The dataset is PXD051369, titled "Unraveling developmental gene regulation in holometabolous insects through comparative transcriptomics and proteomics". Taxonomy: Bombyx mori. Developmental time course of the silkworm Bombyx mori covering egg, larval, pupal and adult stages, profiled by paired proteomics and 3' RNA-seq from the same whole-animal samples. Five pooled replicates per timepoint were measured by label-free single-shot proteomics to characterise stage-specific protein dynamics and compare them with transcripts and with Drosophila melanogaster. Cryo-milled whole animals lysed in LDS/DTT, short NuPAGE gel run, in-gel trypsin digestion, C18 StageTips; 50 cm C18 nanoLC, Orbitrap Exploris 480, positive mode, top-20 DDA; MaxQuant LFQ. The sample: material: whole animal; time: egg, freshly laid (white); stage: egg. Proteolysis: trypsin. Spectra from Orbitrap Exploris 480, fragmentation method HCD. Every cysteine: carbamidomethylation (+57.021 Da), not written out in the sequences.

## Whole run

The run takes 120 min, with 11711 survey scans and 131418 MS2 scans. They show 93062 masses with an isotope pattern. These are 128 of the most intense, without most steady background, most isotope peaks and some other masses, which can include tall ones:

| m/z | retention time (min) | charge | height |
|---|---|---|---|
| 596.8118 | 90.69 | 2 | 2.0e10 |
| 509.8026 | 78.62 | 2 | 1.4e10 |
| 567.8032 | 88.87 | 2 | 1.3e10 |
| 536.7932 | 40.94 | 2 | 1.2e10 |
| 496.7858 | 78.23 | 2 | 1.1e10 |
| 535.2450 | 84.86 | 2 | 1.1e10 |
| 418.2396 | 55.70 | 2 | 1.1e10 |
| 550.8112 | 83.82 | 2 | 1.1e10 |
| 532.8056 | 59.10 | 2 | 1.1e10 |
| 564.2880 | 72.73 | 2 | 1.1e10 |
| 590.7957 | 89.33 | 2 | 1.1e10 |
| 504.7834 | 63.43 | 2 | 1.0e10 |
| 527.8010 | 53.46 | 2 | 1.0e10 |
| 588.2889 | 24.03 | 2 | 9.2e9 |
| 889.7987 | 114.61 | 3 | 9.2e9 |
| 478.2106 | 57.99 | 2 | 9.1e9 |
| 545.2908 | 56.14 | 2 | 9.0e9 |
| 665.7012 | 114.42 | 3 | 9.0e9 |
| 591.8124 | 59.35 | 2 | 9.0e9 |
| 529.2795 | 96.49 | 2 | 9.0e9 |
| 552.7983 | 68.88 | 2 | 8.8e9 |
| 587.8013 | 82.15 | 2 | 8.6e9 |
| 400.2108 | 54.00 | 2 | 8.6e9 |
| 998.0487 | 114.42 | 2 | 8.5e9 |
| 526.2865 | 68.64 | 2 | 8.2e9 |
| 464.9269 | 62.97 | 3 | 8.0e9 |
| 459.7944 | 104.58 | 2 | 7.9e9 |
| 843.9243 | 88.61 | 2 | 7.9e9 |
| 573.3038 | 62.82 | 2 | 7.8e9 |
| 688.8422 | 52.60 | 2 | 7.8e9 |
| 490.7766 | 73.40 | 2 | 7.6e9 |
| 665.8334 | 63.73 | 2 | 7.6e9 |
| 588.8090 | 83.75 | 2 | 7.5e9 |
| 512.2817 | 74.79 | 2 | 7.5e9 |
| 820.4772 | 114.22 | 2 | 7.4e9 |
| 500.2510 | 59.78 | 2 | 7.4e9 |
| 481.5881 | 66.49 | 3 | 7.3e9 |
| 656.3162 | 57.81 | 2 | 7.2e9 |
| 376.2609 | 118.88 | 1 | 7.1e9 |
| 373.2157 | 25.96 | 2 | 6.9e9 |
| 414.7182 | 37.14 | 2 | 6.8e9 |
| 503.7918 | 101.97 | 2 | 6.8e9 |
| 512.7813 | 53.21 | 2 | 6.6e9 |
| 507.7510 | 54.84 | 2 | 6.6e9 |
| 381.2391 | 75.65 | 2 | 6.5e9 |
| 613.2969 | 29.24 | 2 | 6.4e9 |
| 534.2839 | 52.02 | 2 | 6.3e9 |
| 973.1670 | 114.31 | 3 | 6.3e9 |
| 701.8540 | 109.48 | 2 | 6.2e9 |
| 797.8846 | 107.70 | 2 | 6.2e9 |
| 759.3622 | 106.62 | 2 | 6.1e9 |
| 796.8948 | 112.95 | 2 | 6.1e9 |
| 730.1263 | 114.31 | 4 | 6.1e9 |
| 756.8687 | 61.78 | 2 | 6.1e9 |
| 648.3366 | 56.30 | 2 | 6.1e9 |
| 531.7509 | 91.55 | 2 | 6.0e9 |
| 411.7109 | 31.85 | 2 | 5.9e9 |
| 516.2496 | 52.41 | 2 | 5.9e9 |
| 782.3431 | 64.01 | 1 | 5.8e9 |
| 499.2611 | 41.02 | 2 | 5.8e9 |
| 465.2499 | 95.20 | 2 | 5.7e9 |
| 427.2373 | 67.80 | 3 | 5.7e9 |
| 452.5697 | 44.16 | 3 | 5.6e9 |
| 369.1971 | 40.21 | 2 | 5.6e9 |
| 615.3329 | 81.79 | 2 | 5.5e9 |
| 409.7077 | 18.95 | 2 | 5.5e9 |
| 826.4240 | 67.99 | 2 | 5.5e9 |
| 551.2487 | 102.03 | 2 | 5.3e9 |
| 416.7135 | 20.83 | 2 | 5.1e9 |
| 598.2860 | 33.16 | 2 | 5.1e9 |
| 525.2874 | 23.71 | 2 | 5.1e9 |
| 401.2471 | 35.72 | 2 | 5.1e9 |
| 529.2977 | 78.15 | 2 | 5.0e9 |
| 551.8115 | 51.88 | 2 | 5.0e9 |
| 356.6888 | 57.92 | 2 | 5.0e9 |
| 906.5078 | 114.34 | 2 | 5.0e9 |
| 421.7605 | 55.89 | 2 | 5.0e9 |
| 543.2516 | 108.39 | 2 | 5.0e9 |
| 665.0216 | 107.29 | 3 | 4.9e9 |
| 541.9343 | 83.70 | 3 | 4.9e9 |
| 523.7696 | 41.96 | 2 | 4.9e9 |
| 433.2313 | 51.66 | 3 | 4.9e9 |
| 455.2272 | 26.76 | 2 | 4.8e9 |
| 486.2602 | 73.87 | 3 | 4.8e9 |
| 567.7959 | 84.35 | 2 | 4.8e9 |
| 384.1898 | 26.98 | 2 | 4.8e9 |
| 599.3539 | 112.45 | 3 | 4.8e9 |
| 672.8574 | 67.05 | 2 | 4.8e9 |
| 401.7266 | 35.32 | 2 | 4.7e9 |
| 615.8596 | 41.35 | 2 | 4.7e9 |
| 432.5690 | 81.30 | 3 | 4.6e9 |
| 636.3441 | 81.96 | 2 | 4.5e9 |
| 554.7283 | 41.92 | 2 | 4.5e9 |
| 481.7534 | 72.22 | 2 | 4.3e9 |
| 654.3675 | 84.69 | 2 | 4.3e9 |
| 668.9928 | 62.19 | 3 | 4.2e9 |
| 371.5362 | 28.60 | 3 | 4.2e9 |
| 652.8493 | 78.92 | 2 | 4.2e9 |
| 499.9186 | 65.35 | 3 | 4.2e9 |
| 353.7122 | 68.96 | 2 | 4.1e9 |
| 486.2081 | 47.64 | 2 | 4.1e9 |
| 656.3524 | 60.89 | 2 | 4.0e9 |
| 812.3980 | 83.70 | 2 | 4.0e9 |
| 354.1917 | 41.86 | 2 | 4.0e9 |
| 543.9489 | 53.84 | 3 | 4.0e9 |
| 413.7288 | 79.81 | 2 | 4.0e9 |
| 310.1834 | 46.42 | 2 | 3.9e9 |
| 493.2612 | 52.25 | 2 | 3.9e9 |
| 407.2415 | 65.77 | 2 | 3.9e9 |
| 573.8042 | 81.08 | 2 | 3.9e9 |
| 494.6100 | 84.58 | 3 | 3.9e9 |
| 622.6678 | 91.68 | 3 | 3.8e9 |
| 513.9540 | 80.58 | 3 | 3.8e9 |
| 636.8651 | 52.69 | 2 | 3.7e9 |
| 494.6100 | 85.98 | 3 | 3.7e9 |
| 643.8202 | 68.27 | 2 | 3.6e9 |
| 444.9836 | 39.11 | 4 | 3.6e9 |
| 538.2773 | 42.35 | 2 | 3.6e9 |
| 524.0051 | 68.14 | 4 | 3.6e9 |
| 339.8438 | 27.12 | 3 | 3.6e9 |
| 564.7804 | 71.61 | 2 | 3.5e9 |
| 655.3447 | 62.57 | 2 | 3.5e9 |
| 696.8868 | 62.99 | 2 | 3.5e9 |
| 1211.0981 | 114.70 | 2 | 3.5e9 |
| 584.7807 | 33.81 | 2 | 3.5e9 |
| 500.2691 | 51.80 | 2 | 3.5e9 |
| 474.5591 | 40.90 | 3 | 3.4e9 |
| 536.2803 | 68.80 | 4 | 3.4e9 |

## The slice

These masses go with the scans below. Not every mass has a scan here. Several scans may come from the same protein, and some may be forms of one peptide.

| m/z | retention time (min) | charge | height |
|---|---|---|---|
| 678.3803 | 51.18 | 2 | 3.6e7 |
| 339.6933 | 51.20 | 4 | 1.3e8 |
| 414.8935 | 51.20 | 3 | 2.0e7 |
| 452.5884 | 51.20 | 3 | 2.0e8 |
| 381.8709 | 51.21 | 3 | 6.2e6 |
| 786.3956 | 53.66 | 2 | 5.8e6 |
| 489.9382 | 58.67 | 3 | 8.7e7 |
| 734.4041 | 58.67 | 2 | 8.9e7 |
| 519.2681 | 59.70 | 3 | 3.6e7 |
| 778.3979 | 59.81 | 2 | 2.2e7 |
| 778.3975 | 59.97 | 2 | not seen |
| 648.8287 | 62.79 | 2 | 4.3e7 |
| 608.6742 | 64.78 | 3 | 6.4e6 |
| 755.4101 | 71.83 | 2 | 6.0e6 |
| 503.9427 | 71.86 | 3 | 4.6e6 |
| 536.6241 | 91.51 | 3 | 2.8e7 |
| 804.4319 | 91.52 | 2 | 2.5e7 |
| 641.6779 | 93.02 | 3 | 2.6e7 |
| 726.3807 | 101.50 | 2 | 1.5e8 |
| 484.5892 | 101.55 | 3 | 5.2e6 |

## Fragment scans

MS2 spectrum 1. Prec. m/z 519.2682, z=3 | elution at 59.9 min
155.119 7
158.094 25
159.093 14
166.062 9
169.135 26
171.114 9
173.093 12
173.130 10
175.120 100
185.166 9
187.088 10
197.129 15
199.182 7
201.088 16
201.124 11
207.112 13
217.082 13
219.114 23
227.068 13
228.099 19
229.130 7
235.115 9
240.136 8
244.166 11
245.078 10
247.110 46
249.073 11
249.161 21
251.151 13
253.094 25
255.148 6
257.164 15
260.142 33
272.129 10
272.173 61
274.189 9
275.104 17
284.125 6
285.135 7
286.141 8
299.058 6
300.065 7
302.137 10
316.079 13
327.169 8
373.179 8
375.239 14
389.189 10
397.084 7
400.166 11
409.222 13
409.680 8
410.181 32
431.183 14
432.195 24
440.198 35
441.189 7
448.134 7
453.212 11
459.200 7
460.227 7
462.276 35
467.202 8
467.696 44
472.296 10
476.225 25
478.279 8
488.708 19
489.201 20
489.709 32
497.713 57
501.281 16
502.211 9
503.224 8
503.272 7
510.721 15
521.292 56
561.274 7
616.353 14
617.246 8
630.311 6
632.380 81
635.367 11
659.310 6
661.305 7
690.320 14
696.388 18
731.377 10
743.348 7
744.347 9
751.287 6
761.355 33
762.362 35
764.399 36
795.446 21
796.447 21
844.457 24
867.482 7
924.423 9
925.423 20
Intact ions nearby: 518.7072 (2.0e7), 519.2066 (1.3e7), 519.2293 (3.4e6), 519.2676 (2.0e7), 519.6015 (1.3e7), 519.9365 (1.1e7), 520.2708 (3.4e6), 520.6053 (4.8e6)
Best hit: MKETAEAYLGSTVR
Certainty: very high, 99%
Could also be: nothing close
Explained peaks: 158.09 y1-17 | 175.12 y1 | 257.16 y2-17 | 260.14 b2 | 272.13 internal AEA | 274.19 y2 | 284.13 internal ETA-18 | 302.14 internal ETA | 375.24 y3 | 389.19 b3 | 431.18 internal ETAE | 462.28 y4 | 501.28 y5-18 | 561.27 b5 | 632.38 y6 | 690.32 b6 | 743.35 b7-18 | 761.36 b7 | 795.45 y7 | 796.45 y7 M+1 | 924.42 b8

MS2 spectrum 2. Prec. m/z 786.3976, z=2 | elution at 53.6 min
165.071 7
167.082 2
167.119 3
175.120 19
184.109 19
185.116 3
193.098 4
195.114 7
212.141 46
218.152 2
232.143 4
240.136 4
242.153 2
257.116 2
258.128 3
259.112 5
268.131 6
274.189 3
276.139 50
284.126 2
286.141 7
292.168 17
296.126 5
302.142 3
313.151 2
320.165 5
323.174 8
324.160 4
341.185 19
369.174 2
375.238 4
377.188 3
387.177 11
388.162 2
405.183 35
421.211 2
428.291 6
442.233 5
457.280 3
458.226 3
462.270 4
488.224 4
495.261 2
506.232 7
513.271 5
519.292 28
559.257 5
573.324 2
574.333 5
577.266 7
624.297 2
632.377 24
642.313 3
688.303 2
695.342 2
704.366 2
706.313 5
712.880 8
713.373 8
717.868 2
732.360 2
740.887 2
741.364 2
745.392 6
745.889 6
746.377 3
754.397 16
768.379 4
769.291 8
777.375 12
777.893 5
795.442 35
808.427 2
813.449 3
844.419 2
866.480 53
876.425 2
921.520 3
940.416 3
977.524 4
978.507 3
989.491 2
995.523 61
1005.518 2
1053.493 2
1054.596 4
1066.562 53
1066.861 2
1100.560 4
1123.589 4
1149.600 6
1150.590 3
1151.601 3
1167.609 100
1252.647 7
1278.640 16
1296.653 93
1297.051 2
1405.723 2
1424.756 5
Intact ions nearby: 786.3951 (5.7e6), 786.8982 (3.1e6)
Compared with scan 1, this peptide measures about 16.00 Da heavier. Shared peaks include that scan's y1, y2, y3, y4, y6 and y7. Moved by the same mass: scan 1's b2 to 276.14, b3 to 405.18, b5 to 577.27, b6 to 706.31, b8 to 940.42.
Best hit: M[+15.9949]KETAEAYLGSTVR
Certainty: very high, 99%
Could also be: nothing close
Explained peaks: 175.12 y1 | 212.14 b2-64 | 258.13 b2-18 | 259.11 b2-17 | 274.19 y2 | 276.14 b2 | 341.19 b3-64 | 375.24 y3 | 377.19 a3 | 387.18 b3-18 | 405.18 b3 | 421.21 internal YLGS | 442.23 b4-64 | 462.27 y4 | 488.22 b4-18 | 506.23 b4 | 513.27 b5-64 | 519.29 y5 | 559.26 b5-18 | 577.27 b5 | 632.38 y6 | 642.31 b6-64 | 688.30 b6-18 | 704.37 y13-17^2+ | 706.31 b6 | 712.88 y13^2+ | 754.40 prec-64^2+ | 795.44 y7 | 866.48 y8 | 940.42 b8 | 995.52 y9 | 1053.49 b9 | 1066.56 y10 | 1149.60 y11-18 | 1150.59 y11-17 | 1151.60 y11-17 M+1 | 1167.61 y11 | 1278.64 y12-18 | 1296.65 y12 | 1424.76 y13

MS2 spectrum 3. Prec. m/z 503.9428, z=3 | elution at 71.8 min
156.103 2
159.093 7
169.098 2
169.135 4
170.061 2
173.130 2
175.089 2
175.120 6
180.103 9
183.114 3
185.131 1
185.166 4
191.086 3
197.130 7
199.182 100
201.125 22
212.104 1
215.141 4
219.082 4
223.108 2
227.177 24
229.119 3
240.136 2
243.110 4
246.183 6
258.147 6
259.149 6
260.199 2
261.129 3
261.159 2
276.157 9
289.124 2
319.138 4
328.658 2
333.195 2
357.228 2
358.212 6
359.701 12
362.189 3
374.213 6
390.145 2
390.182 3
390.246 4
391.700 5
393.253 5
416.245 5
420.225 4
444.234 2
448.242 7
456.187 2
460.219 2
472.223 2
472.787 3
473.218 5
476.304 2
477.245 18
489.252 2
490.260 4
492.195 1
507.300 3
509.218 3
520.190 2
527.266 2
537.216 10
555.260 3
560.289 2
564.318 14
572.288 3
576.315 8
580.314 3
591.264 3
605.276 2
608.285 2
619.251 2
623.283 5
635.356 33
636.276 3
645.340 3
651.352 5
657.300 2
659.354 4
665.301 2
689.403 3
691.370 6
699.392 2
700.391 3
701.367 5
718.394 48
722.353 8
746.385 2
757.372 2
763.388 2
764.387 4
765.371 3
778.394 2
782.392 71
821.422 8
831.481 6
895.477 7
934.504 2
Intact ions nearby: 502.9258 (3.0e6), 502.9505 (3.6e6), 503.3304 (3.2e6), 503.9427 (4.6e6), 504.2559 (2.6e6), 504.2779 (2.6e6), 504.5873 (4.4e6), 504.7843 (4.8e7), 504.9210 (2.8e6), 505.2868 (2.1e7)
Best hit: [+42.0106]-SQIHDVVLVGGSTR
Certainty: low, 40%
Could also be: anything else (low, 60%)
Explained peaks: 175.12 y1 | 420.23 y4 | 460.22 y5-17 | 477.25 y5 | 576.32 y6 | 605.28 b5-18 | 623.28 b5 | 659.35 b13-18^2+ | 689.40 y7 | 722.35 b6 | 821.42 b7 | 934.50 b8

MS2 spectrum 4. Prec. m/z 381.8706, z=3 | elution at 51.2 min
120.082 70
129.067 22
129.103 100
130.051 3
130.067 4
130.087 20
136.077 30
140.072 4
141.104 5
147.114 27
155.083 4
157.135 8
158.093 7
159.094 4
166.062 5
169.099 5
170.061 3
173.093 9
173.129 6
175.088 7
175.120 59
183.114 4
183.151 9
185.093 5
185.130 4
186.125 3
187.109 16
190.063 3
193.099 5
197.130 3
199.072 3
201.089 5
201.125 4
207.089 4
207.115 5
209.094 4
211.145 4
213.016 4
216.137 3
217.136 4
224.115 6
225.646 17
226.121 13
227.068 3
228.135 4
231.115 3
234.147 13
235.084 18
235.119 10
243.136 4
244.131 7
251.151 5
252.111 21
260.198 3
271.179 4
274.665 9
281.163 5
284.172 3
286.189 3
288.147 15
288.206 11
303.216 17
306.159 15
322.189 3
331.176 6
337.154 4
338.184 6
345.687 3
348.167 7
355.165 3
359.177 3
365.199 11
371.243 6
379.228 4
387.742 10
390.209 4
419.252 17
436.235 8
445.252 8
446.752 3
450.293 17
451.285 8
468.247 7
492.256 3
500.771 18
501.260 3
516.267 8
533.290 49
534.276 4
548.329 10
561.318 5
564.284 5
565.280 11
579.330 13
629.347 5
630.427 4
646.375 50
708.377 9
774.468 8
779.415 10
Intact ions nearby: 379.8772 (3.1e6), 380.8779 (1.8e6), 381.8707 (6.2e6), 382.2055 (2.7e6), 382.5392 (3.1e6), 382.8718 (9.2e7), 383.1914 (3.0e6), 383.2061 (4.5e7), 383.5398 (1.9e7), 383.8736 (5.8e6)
Best hit: NHLAEEFKR
Certainty: very high, 99%
Could also be: nothing close
Explained peaks: 120.08 imm F | 158.09 y1-17 | 175.12 y1 | 217.14 y3-17^2+ | 224.12 a2 | 225.65 y3^2+ | 235.08 b2-17 | 252.11 b2 | 281.16 y4-18^2+ | 286.19 y2-17 | 303.22 y2 | 322.19 internal HLA | 345.69 y5-18^2+ | 348.17 b3-17 | 365.20 b3 | 390.21 y6^2+ | 436.24 b4 | 446.75 y7^2+ | 450.29 y3 | 561.32 y4-18 | 565.28 b5 | 579.33 y4 | 708.38 y5 | 779.42 y6

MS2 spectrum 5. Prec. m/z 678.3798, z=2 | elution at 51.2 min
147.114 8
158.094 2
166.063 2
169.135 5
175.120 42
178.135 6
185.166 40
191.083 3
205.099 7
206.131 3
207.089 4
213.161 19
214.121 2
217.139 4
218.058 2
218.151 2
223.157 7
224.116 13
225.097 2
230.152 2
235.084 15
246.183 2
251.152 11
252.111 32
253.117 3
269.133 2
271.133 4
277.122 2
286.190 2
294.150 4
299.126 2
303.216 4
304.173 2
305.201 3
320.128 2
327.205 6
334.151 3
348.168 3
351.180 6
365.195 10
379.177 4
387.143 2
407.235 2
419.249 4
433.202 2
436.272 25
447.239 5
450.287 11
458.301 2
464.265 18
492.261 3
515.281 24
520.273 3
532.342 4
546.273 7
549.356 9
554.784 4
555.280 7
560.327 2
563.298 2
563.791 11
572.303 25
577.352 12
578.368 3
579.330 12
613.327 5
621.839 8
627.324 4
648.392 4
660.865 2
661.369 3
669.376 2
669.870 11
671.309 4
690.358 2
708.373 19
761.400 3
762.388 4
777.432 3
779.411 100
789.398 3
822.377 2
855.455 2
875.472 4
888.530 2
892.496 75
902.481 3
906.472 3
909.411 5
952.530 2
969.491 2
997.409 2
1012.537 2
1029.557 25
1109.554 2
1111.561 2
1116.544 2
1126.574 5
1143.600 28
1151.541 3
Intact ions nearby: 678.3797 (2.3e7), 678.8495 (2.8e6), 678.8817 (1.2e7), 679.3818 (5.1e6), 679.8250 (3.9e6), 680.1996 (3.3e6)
Against scan 4, the neutral mass is about 212.16 Da heavier. The two peak together, so the shorter may have broken off the longer in the ion source. The peaks in common include scan 4's y1, y2, y3, y4, y5 and y6. Shifted by that mass: that scan's b2 to 464.27 (b4 here), b3 to 577.35 (b5 here), b4 to 648.39 (b6 here), b5 to 777.43 (b7 here).
Best hit: LVNHLAEEFKR
Certainty: very high, 99%
Could also be: nothing close
Explained peaks: 158.09 y1-17 | 175.12 y1 | 185.17 a2 | 213.16 b2 | 214.12 internal VN | 223.16 internal HL-28 | 224.12 internal NH-28 | 251.15 internal HL | 252.11 internal NH | 277.12 internal EF | 286.19 y2-17 | 303.22 y2 | 327.21 b3 | 351.18 internal VNH | 365.20 internal NHL | 436.27 a4 | 447.24 b4-17 | 450.29 y3 | 464.27 b4 | 515.28 y8^2+ | 549.36 a5 | 560.33 b5-17 | 563.30 y9-18^2+ | 563.79 y9-17^2+ | 572.30 y9^2+ | 577.35 b5 | 579.33 y4 | 613.33 y10-17^2+ | 621.84 y10^2+ | 648.39 b6 | 669.38 prec-18^2+ | 669.87 prec-17^2+ | 690.36 y5-18 | 708.37 y5 | 761.40 y6-18 | 762.39 y6-17 | 777.43 b7 | 779.41 y6 | 875.47 y7-17 | 892.50 y7 | 906.47 b8 | 1012.54 y8-17 | 1029.56 y8 | 1126.57 y9-17 | 1143.60 y9

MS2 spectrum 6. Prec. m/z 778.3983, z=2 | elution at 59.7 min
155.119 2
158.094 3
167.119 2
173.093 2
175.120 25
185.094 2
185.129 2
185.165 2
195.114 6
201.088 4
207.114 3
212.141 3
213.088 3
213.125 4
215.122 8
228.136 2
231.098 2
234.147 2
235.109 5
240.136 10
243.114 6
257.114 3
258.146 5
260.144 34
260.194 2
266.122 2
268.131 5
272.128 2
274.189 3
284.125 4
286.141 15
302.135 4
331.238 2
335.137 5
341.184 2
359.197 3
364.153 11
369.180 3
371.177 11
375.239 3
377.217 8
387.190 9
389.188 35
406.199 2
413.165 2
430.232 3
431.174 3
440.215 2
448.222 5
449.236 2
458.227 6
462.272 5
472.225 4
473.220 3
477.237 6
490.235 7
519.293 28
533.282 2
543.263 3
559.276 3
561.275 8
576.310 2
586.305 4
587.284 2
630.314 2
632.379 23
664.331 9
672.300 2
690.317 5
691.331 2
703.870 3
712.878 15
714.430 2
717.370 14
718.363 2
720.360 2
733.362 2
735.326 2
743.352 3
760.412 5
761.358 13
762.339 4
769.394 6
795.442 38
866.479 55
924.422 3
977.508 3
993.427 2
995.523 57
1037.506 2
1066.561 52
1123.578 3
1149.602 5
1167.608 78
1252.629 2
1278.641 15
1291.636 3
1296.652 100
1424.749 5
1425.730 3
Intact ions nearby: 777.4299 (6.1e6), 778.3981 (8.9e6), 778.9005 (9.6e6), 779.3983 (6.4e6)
The same neutral mass as scan 1, at another charge and at about the same time. Shared peaks include that scan's b7, b8, y1, y2, y3, y4, y6 and y7.
Best hit: MKETAEAYLGSTVR
Certainty: very high, 99%
Could also be: nothing close
Explained peaks: 158.09 y1-17 | 173.09 internal TA | 175.12 y1 | 201.09 internal AE | 207.11 internal AY-28 | 213.09 internal ET-18 | 231.10 internal ET | 235.11 internal AY | 240.14 internal KE-18 | 258.15 internal KE | 260.14 b2 | 272.13 internal AEA | 274.19 y2 | 284.13 internal ETA-18 | 302.14 internal ETA | 341.18 internal KET-18 | 359.20 internal KET | 364.15 internal EAY | 371.18 b3-18 | 375.24 y3 | 389.19 b3 | 430.23 internal KETA | 462.27 y4 | 472.23 b4-18 | 477.24 internal EAYL | 490.24 b4 | 519.29 y5 | 533.28 a5 | 543.26 b5-18 | 561.28 b5 | 632.38 y6 | 690.32 b6 | 703.87 y13-18^2+ | 712.88 y13^2+ | 733.36 a7 | 761.36 b7 | 769.39 prec-18^2+ | 795.44 y7 | 866.48 y8 | 924.42 b8 | 977.51 y9-18 | 995.52 y9 | 1037.51 b9 | 1066.56 y10 | 1149.60 y11-18 | 1167.61 y11 | 1278.64 y12-18 | 1296.65 y12 | 1424.75 y13

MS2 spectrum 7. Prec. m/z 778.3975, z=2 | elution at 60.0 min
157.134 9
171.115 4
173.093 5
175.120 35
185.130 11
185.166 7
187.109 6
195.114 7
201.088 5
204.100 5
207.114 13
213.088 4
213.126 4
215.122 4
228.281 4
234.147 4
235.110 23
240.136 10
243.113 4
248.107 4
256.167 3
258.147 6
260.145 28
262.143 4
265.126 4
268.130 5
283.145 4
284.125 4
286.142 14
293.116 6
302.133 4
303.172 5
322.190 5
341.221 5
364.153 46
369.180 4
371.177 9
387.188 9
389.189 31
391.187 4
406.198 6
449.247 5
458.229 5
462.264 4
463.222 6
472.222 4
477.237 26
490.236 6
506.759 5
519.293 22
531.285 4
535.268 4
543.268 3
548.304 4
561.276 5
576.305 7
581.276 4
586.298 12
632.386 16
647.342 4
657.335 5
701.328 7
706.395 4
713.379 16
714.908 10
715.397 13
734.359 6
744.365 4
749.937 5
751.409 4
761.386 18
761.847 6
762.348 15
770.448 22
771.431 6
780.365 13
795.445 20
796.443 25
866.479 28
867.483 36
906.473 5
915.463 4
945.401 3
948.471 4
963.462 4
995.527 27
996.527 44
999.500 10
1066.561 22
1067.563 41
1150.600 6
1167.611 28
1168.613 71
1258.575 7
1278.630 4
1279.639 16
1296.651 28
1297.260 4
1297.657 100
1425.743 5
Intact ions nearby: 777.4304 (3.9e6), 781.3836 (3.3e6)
The same precursor as scan 6 and at about the same time. Recurring here: that scan's y1, y5, y7, y8, y9, y10, y11 and y12.
Best hit: MKETAEAYLGSTVR
Certainty: very high, 99%
Could also be: nothing close
Explained peaks: 175.12 y1 | 240.14 internal LGS-18 | 258.15 internal LGS | 260.15 b2 | 364.15 internal EAY | 371.18 b3-18 | 389.19 b3 | 472.22 b4-18 | 477.24 internal EAYL | 490.24 b4 | 519.29 y5 | 543.27 b5-18 | 561.28 b5 | 795.45 y7 | 866.48 y8 | 995.53 y9 | 1066.56 y10 | 1167.61 y11 | 1279.64 y12-17 | 1296.65 y12

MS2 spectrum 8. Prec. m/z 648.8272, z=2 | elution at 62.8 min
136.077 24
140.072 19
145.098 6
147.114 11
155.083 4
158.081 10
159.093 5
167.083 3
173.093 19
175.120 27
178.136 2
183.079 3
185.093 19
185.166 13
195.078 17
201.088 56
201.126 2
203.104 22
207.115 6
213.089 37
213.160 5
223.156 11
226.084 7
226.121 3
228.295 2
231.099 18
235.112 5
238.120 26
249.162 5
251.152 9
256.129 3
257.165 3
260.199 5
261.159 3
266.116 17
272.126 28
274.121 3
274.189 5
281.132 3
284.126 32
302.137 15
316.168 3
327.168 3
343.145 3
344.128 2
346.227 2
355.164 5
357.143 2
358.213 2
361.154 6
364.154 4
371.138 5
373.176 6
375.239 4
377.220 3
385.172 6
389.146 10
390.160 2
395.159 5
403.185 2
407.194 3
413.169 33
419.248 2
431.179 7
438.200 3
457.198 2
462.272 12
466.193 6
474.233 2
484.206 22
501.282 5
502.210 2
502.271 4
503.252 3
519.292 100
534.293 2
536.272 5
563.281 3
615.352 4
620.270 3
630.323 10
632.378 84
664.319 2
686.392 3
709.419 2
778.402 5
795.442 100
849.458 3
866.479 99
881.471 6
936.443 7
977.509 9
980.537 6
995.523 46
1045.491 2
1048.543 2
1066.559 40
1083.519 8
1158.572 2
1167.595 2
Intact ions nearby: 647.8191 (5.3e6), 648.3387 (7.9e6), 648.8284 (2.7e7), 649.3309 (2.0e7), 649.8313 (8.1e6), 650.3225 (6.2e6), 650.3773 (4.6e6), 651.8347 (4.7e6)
Against scan 7, the neutral mass is about 259.14 Da lighter. The peaks in common include scan 7's y1, y5, y7, y8, y9 and y10. Shifted by that mass: scan 7's b4 to 231.10 (b2 here), b5 to 302.14 (b3 here).
Best hit: ETAEAYLGSTVR
Certainty: very high, 99%
Could also be: nothing close
Explained peaks: 136.08 imm Y | 145.10 internal TA-28 | 155.08 internal TA-18 | 173.09 internal TA | 175.12 y1 | 183.08 internal AE-18 | 201.09 internal AE | 201.13 internal TV | 203.10 a2 | 207.12 internal AY-28 | 213.09 b2-18 | 231.10 b2 | 235.11 internal AY | 257.17 y2-17 | 272.13 internal AEA | 274.19 y2 | 284.13 b3-18 | 302.14 b3 | 358.21 y3-17 | 364.15 internal EAY | 373.18 internal TAEA | 375.24 y3 | 403.19 a4 | 413.17 b4-18 | 431.18 b4 | 462.27 y4 | 484.21 b5-18 | 501.28 y5-18 | 519.29 y5 | 615.35 y6-17 | 632.38 y6 | 795.44 y7 | 849.46 y8-17 | 866.48 y8 | 977.51 y9-18 | 995.52 y9 | 1048.54 y10-18 | 1066.56 y10
Apparently also in the isolation window: VIFGTNTADTTR/2 at m/z 648.34, with 213.16 b2 | 377.22 y3 | 563.28 y5 | 936.44 y9 | 1083.52 y10

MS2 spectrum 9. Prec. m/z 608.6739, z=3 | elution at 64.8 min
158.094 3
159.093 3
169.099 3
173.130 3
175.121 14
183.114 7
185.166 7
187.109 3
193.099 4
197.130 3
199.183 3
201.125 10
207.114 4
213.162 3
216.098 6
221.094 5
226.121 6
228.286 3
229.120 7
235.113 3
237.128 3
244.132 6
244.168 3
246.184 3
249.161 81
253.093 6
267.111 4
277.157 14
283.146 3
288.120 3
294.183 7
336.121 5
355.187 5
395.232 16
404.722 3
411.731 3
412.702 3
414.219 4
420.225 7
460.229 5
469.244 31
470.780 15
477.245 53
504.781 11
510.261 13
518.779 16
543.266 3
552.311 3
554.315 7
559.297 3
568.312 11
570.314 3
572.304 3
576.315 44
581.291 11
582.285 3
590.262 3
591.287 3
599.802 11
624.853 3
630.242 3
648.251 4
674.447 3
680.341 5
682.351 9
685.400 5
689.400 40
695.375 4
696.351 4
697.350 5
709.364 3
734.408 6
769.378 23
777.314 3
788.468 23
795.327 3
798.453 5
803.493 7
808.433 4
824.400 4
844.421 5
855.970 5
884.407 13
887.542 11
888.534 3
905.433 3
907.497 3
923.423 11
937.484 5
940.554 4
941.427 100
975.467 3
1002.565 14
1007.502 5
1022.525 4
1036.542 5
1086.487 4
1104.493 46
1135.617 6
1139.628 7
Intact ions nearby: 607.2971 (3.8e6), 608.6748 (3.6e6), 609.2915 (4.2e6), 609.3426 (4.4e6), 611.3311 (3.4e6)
Best hit: LDKSQIHDVVLVGGSTR
Certainty: very high, 99%
Could also be: nothing close
Explained peaks: 158.09 y1-17 | 175.12 y1 | 201.13 a2 | 229.12 b2 | 411.73 b7^2+ | 420.23 y4 | 469.24 b8^2+ | 477.25 y5 | 510.26 b9-17^2+ | 518.78 b9^2+ | 559.30 y6-17 | 568.31 b10^2+ | 570.31 y11^2+ | 572.30 b5 | 576.32 y6 | 624.85 b11^2+ | 685.40 b6 | 689.40 y7 | 734.41 y14^2+ | 788.47 y8 | 798.45 y15^2+ | 855.97 y16^2+ | 887.54 y9 | 937.48 b8 | 1002.57 y10 | 1036.54 b9 | 1135.62 b10 | 1139.63 y11

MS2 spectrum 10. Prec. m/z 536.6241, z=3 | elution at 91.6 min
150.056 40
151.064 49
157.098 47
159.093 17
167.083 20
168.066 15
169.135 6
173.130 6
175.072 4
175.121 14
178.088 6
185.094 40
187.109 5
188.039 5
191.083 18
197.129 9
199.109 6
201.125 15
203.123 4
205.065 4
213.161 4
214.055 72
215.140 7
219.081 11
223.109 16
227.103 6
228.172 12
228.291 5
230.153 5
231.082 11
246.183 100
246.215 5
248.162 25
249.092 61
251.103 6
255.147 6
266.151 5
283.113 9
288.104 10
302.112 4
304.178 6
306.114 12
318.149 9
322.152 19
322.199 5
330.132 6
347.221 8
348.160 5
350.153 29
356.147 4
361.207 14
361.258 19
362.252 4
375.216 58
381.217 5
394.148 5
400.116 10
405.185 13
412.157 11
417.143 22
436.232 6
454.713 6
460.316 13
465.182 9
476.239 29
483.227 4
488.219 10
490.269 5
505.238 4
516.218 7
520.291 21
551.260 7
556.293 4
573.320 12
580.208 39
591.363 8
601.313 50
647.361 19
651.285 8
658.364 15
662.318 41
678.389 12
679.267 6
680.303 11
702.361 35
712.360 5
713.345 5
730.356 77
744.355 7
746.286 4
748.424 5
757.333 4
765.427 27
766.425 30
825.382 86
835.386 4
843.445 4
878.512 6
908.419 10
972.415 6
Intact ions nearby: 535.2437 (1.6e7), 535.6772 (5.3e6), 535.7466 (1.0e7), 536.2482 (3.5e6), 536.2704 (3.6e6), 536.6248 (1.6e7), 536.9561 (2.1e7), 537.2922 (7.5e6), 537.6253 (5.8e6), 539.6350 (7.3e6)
Best hit: RFAPEEISSMVLTK
Certainty: very high, 99%
Could also be: nothing close
Explained peaks: 230.15 y2-18 | 248.16 y2 | 304.18 b2 | 347.22 a3 | 375.22 b3 | 460.32 y4 | 573.32 a5 | 591.36 y5 | 601.31 b5 | 678.39 y6 | 702.36 a6 | 730.36 b6 | 765.43 y7 | 843.45 b7 | 878.51 y8

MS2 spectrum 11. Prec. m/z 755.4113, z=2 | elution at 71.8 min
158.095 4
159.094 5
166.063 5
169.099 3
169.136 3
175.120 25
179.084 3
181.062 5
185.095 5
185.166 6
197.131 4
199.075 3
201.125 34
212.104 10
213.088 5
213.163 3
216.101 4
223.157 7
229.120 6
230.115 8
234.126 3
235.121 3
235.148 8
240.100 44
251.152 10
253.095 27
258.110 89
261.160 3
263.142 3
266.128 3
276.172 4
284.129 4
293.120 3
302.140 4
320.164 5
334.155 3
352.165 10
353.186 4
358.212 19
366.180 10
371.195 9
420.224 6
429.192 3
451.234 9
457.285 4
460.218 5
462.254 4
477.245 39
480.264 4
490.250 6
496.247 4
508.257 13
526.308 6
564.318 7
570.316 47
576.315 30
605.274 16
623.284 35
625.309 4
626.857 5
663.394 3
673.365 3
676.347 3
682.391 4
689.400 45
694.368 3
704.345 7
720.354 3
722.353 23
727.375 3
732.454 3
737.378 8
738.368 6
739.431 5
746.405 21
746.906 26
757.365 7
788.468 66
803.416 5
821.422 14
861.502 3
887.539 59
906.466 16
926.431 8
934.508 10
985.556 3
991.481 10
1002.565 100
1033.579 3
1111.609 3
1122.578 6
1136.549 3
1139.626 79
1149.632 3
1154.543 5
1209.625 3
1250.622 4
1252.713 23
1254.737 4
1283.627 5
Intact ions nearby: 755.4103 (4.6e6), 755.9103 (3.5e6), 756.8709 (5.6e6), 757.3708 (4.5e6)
Against scan 9, the neutral mass is about 314.19 Da lighter. Recurring here: that scan's y5, y6, y7, y8, y9, y10, y11 and y11^2+. Moved by the same mass: scan 9's b5 to 258.11 (b2 here), b8 to 623.28 (b5 here), b9 to 722.35 (b6 here), b10 to 821.42 (b7 here).
Best hit: [+42.0106]-SQIHDVVLVGGSTR
Certainty: high, 85%
Could also be: anything else (very low, 15%)
Explained peaks: 158.10 y1-17 | 175.12 y1 | 185.17 internal VL-28 | 213.16 internal VL | 223.16 internal IH-28 | 230.12 a2 | 240.10 b2-18 | 251.15 internal IH | 253.10 internal HD | 258.11 b2 | 276.17 y2 | 352.17 internal HDV | 353.19 b3-18 | 366.18 internal IHD | 371.20 b3 | 420.22 y4 | 451.23 internal HDVV | 460.22 y5-17 | 477.25 y5 | 480.26 a4 | 490.25 b4-18 | 508.26 b4 | 570.32 y11^2+ | 576.32 y6 | 605.27 b5-18 | 623.28 b5 | 626.86 y12^2+ | 689.40 y7 | 704.35 b6-18 | 722.35 b6 | 746.41 prec-18^2+ | 746.91 prec-18^2+ M+1 | 788.47 y8 | 803.42 b7-18 | 821.42 b7 | 887.54 y9 | 934.51 b8 | 1002.57 y10 | 1033.58 b9 | 1139.63 y11 | 1252.71 y12

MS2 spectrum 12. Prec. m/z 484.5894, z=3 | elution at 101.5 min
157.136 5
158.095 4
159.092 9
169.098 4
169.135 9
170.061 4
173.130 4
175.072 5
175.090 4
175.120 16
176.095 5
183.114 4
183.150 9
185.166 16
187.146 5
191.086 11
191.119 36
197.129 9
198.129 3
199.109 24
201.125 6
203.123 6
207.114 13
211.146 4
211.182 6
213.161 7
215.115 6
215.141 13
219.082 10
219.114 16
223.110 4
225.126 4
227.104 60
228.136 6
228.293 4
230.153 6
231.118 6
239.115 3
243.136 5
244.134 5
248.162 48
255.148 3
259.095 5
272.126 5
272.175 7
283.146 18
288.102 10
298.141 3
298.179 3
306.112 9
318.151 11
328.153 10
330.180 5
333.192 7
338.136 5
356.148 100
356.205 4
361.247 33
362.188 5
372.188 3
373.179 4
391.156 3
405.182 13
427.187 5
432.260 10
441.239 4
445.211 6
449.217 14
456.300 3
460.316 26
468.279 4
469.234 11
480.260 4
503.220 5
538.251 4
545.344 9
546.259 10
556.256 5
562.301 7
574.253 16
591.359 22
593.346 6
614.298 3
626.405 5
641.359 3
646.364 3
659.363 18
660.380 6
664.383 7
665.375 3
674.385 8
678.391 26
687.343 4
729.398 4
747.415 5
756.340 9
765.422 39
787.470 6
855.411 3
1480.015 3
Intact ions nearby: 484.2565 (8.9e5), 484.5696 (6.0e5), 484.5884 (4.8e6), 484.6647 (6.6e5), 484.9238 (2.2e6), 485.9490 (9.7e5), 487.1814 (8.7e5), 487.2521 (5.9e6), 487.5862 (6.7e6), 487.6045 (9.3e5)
Against scan 10, the neutral mass is about 156.10 Da lighter. Shared peaks include that scan's y2, y4, y5, y6 and y7. Moved by the same mass: scan 10's b3 to 219.11 (b2 here), b5 to 445.21 (b4 here), b6 to 574.25 (b5 here), b7 to 687.34 (b6 here).
Best hit: FAPEEISSMVLTK
Certainty: very high, 99%
Could also be: nothing close
Explained peaks: 191.12 a2 | 219.11 b2 | 230.15 y2-18 | 248.16 y2 | 288.10 internal SSM-18 | 298.14 internal APE | 306.11 internal SSM | 318.15 internal SMV | 338.14 internal PEE-18 | 356.15 internal PEE | 361.25 y3 | 405.18 internal SSMV | 427.19 internal APEE | 445.21 b4 | 460.32 y4 | 469.23 internal PEEI | 546.26 a5 | 574.25 b5 | 591.36 y5 | 660.38 y6-18 | 678.39 y6 | 687.34 b6 | 747.42 y7-18 | 765.42 y7

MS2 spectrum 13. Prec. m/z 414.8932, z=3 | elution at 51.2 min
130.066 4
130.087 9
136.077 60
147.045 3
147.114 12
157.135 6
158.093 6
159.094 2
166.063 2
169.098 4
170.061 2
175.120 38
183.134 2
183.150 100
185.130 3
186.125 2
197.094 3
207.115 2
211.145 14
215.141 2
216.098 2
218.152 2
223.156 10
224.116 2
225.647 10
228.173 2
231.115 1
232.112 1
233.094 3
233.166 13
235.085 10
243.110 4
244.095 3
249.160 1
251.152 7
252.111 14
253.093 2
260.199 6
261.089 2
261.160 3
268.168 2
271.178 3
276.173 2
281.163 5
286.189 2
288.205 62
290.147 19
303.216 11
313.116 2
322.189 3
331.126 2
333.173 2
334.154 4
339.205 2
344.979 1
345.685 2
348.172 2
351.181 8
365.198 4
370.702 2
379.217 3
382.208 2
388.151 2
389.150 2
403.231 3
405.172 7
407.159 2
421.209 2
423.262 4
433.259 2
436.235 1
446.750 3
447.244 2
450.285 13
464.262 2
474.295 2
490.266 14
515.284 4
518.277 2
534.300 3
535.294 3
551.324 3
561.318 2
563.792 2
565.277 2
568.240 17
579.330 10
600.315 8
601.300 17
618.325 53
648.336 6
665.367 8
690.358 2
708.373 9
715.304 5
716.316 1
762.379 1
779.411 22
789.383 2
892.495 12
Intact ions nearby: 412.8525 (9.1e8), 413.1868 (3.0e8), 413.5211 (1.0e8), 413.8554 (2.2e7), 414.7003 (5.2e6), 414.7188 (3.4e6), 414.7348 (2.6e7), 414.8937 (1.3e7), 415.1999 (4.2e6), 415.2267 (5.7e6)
Against scan 4, this peptide measures about 99.07 Da heavier. The two peak together, so the shorter may have broken off the longer in the ion source. Recurring here: scan 4's y1, y2, y3, y3^2+, y4, y5, y6 and y7^2+. Shifted by that mass: that scan's b2 to 351.18 (b3 here), b3 to 464.26 (b4 here).
Best hit: VNHLAEEFKR
Certainty: very high, 99%
Could also be: nothing close
Explained peaks: 158.09 y1-17 | 175.12 y1 | 186.13 a2 | 197.09 b2-17 | 225.65 y3^2+ | 281.16 y4-18^2+ | 286.19 y2-17 | 303.22 y2 | 322.19 internal HLA | 333.17 b3-18 | 334.15 b3-17 | 345.69 y5-18^2+ | 351.18 b3 | 365.20 internal NHL | 433.26 y3-17 | 436.24 internal NHLA | 446.75 y7^2+ | 450.29 y3 | 464.26 b4 | 515.28 y8^2+ | 518.28 b5-17 | 561.32 y4-18 | 563.79 y9-17^2+ | 579.33 y4 | 690.36 y5-18 | 708.37 y5 | 762.38 y6-17 | 779.41 y6 | 892.50 y7

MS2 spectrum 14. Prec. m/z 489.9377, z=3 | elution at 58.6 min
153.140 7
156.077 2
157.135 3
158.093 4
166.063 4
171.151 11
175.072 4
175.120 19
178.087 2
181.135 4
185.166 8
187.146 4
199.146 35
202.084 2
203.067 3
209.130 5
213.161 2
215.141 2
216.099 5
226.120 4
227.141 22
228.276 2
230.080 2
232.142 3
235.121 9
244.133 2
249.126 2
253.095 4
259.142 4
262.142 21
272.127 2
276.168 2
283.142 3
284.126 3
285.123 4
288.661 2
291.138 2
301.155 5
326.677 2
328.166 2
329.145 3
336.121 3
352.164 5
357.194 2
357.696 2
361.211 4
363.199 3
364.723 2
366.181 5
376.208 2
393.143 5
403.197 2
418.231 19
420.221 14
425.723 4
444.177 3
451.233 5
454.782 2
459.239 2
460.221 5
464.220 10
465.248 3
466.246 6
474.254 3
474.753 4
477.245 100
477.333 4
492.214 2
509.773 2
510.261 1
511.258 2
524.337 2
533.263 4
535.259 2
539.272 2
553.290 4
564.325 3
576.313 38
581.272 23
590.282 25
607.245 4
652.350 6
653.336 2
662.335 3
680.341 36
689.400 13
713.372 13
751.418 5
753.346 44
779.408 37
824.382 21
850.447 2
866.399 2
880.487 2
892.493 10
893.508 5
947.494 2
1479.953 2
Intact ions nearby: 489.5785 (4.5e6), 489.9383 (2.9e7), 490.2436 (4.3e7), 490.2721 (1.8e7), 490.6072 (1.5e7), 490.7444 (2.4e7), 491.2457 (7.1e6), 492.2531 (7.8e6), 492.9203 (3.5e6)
Compared with scan 11, this peptide measures about 42.02 Da lighter. Recurring here: that scan's y1, y2, y4, y5, y6 and y7. Shifted by that mass: that scan's b2 to 216.10, b4 to 466.25, b5 to 581.27, b6 to 680.34, b7 to 779.41.
Best hit: SQIHDVVLVGGSTR
Certainty: very high, 99%
Could also be: nothing close
Explained peaks: 158.09 y1-17 | 171.15 internal VV-28 | 175.12 y1 | 185.17 internal VL-28 | 199.15 internal VV | 202.08 internal GGS | 213.16 internal VL | 216.10 b2 | 253.10 internal HD | 259.14 y2-17 | 276.17 y2 | 288.66 y6^2+ | 291.14 b5^2+ | 301.16 internal VGGS | 352.16 internal HDV | 363.20 y3 | 366.18 internal IHD | 403.20 y4-17 | 420.22 y4 | 451.23 internal HDVV | 459.24 y5-18 | 460.22 y5-17 | 465.25 internal IHDV | 466.25 b4 | 477.25 y5 | 576.31 y6 | 581.27 b5 | 652.35 a6 | 662.34 b6-18 | 680.34 b6 | 689.40 y7 | 751.42 a7 | 779.41 b7 | 892.49 b8

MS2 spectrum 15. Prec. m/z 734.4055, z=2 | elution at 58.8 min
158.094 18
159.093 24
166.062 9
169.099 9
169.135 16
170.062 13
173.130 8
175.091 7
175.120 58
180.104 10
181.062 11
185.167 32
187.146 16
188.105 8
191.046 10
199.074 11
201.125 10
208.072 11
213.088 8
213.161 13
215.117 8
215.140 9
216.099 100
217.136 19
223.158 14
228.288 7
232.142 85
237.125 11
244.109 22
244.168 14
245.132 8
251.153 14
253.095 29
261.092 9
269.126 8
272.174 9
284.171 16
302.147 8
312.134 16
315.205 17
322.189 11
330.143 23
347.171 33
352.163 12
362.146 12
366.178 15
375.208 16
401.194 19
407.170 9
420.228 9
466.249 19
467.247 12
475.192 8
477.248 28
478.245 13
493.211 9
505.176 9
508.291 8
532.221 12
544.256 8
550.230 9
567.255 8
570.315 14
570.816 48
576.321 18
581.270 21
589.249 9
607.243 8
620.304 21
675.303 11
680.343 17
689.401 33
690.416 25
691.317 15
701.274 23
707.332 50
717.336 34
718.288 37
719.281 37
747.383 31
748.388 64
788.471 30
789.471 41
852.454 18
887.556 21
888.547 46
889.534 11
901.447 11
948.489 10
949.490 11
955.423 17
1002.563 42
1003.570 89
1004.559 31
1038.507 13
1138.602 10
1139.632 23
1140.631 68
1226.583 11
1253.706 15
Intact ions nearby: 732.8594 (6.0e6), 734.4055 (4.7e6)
The same neutral mass as scan 14, at another charge and at about the same time. Shared peaks include that scan's b4, b5, b6, y1, y4, y5, y6 and y7.
Best hit: SQIHDVVLVGGSTR
Certainty: very high, 99%
Could also be: nothing close
Explained peaks: 158.09 y1-17 | 175.12 y1 | 188.11 a2 | 199.07 b2-17 | 216.10 b2 | 352.16 internal HDV | 366.18 internal IHD | 420.23 y4 | 466.25 b4 | 477.25 y5 | 570.32 y11^2+ | 576.32 y6 | 581.27 b5 | 680.34 b6 | 689.40 y7 | 788.47 y8 | 887.56 y9 | 1002.56 y10 | 1139.63 y11

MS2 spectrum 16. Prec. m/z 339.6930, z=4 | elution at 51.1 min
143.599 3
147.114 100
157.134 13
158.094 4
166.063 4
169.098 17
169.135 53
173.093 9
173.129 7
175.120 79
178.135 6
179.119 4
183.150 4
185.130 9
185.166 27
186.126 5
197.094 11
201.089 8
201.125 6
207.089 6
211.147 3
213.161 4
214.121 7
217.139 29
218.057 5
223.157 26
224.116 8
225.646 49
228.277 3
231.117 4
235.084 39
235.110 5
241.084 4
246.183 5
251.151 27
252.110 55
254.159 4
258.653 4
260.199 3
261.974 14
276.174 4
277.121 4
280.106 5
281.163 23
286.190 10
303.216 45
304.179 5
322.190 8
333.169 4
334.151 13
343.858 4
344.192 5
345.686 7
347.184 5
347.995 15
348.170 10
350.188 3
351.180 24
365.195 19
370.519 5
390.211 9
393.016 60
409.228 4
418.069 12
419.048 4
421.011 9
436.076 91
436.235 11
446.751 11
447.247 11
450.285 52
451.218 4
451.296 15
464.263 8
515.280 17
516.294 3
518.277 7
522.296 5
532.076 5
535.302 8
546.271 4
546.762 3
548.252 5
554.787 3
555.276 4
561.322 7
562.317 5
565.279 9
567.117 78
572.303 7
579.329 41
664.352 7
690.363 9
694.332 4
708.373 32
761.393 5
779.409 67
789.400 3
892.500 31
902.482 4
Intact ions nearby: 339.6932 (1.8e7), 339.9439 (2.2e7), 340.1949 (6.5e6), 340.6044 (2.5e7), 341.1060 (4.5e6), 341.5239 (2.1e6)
The same neutral mass as scan 5, at another charge and at about the same time. Shared peaks include scan 5's y2, y3, y4, y5, y6, y7, y8^2+ and y9^2+.
Best hit: LVNHLAEEFKR
Certainty: very high, 99%
Could also be: nothing close
Explained peaks: 143.60 y2-17^2+ | 158.09 y1-17 | 175.12 y1 | 185.17 a2 | 213.16 b2 | 225.65 y3^2+ | 281.16 y4-18^2+ | 286.19 y2-17 | 303.22 y2 | 322.19 internal HLA | 343.86 y8^3+ | 345.69 y5-18^2+ | 351.18 internal VNH | 365.20 internal NHL | 390.21 y6^2+ | 436.24 internal NHLA | 446.75 y7^2+ | 450.29 y3 | 464.26 b4 | 515.28 y8^2+ | 561.32 y4-18 | 572.30 y9^2+ | 579.33 y4 | 690.36 y5-18 | 708.37 y5 | 761.39 y6-18 | 779.41 y6 | 892.50 y7

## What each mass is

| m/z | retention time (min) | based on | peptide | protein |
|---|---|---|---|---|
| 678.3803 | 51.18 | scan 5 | LVNHLAEEFKR | Heat shock protein 70 (A0A8R2M8B5) |
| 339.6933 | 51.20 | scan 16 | LVNHLAEEFKR | Heat shock protein 70 (A0A8R2M8B5) |
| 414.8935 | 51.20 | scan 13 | VNHLAEEFKR | Heat shock protein 70 (A0A8R2M8B5) |
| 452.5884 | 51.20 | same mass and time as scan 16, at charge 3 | LVNHLAEEFKR | Heat shock protein 70 (A0A8R2M8B5) |
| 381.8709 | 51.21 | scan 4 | NHLAEEFKR | Heat shock protein 70 (A0A8R2M8B5) |
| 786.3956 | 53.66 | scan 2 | M[+15.9949]KETAEAYLGSTVR | Heat shock protein 70 (A0A8R2M8B5) |
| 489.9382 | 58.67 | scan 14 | SQIHDVVLVGGSTR | Heat shock protein 70 (A0A8R2M8B5) |
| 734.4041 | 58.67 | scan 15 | SQIHDVVLVGGSTR | Heat shock protein 70 (A0A8R2M8B5) |
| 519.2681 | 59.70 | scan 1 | MKETAEAYLGSTVR | Heat shock protein 70 (A0A8R2M8B5) |
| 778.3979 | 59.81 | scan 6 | MKETAEAYLGSTVR | Heat shock protein 70 (A0A8R2M8B5) |
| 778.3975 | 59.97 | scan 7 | MKETAEAYLGSTVR | Heat shock protein 70 (A0A8R2M8B5) |
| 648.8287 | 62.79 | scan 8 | ETAEAYLGSTVR | Heat shock protein 70 (A0A8R2M8B5) |
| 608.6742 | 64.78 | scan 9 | LDKSQIHDVVLVGGSTR | Heat shock protein 70 (A0A8R2M8B5) |
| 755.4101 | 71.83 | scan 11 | [+42.0106]-SQIHDVVLVGGSTR | Heat shock protein 70 (A0A8R2M8B5) |
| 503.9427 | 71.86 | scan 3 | [+42.0106]-SQIHDVVLVGGSTR (only a guess) | Heat shock protein 70 (A0A8R2M8B5), if the peptide is right |
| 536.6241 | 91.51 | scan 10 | RFAPEEISSMVLTK | Heat shock protein 70 (A0A8R2M8B5) |
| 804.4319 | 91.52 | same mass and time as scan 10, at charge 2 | RFAPEEISSMVLTK | Heat shock protein 70 (A0A8R2M8B5) |
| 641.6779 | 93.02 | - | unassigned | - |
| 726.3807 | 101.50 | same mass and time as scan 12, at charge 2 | FAPEEISSMVLTK | Heat shock protein 70 (A0A8R2M8B5) |
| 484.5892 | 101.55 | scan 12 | FAPEEISSMVLTK | Heat shock protein 70 (A0A8R2M8B5) |

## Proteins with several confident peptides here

- Scans 1, 2, 4, 5, 6, 7, 8, 9, 10, 11, 12, 13, 14, 15 and 16: 9 peptides of Heat shock protein 70 (A0A8R2M8B5). These scans cover residues 110-137, 235-245 and 324-340 of its 676 residues. Scan 3 may belong here too.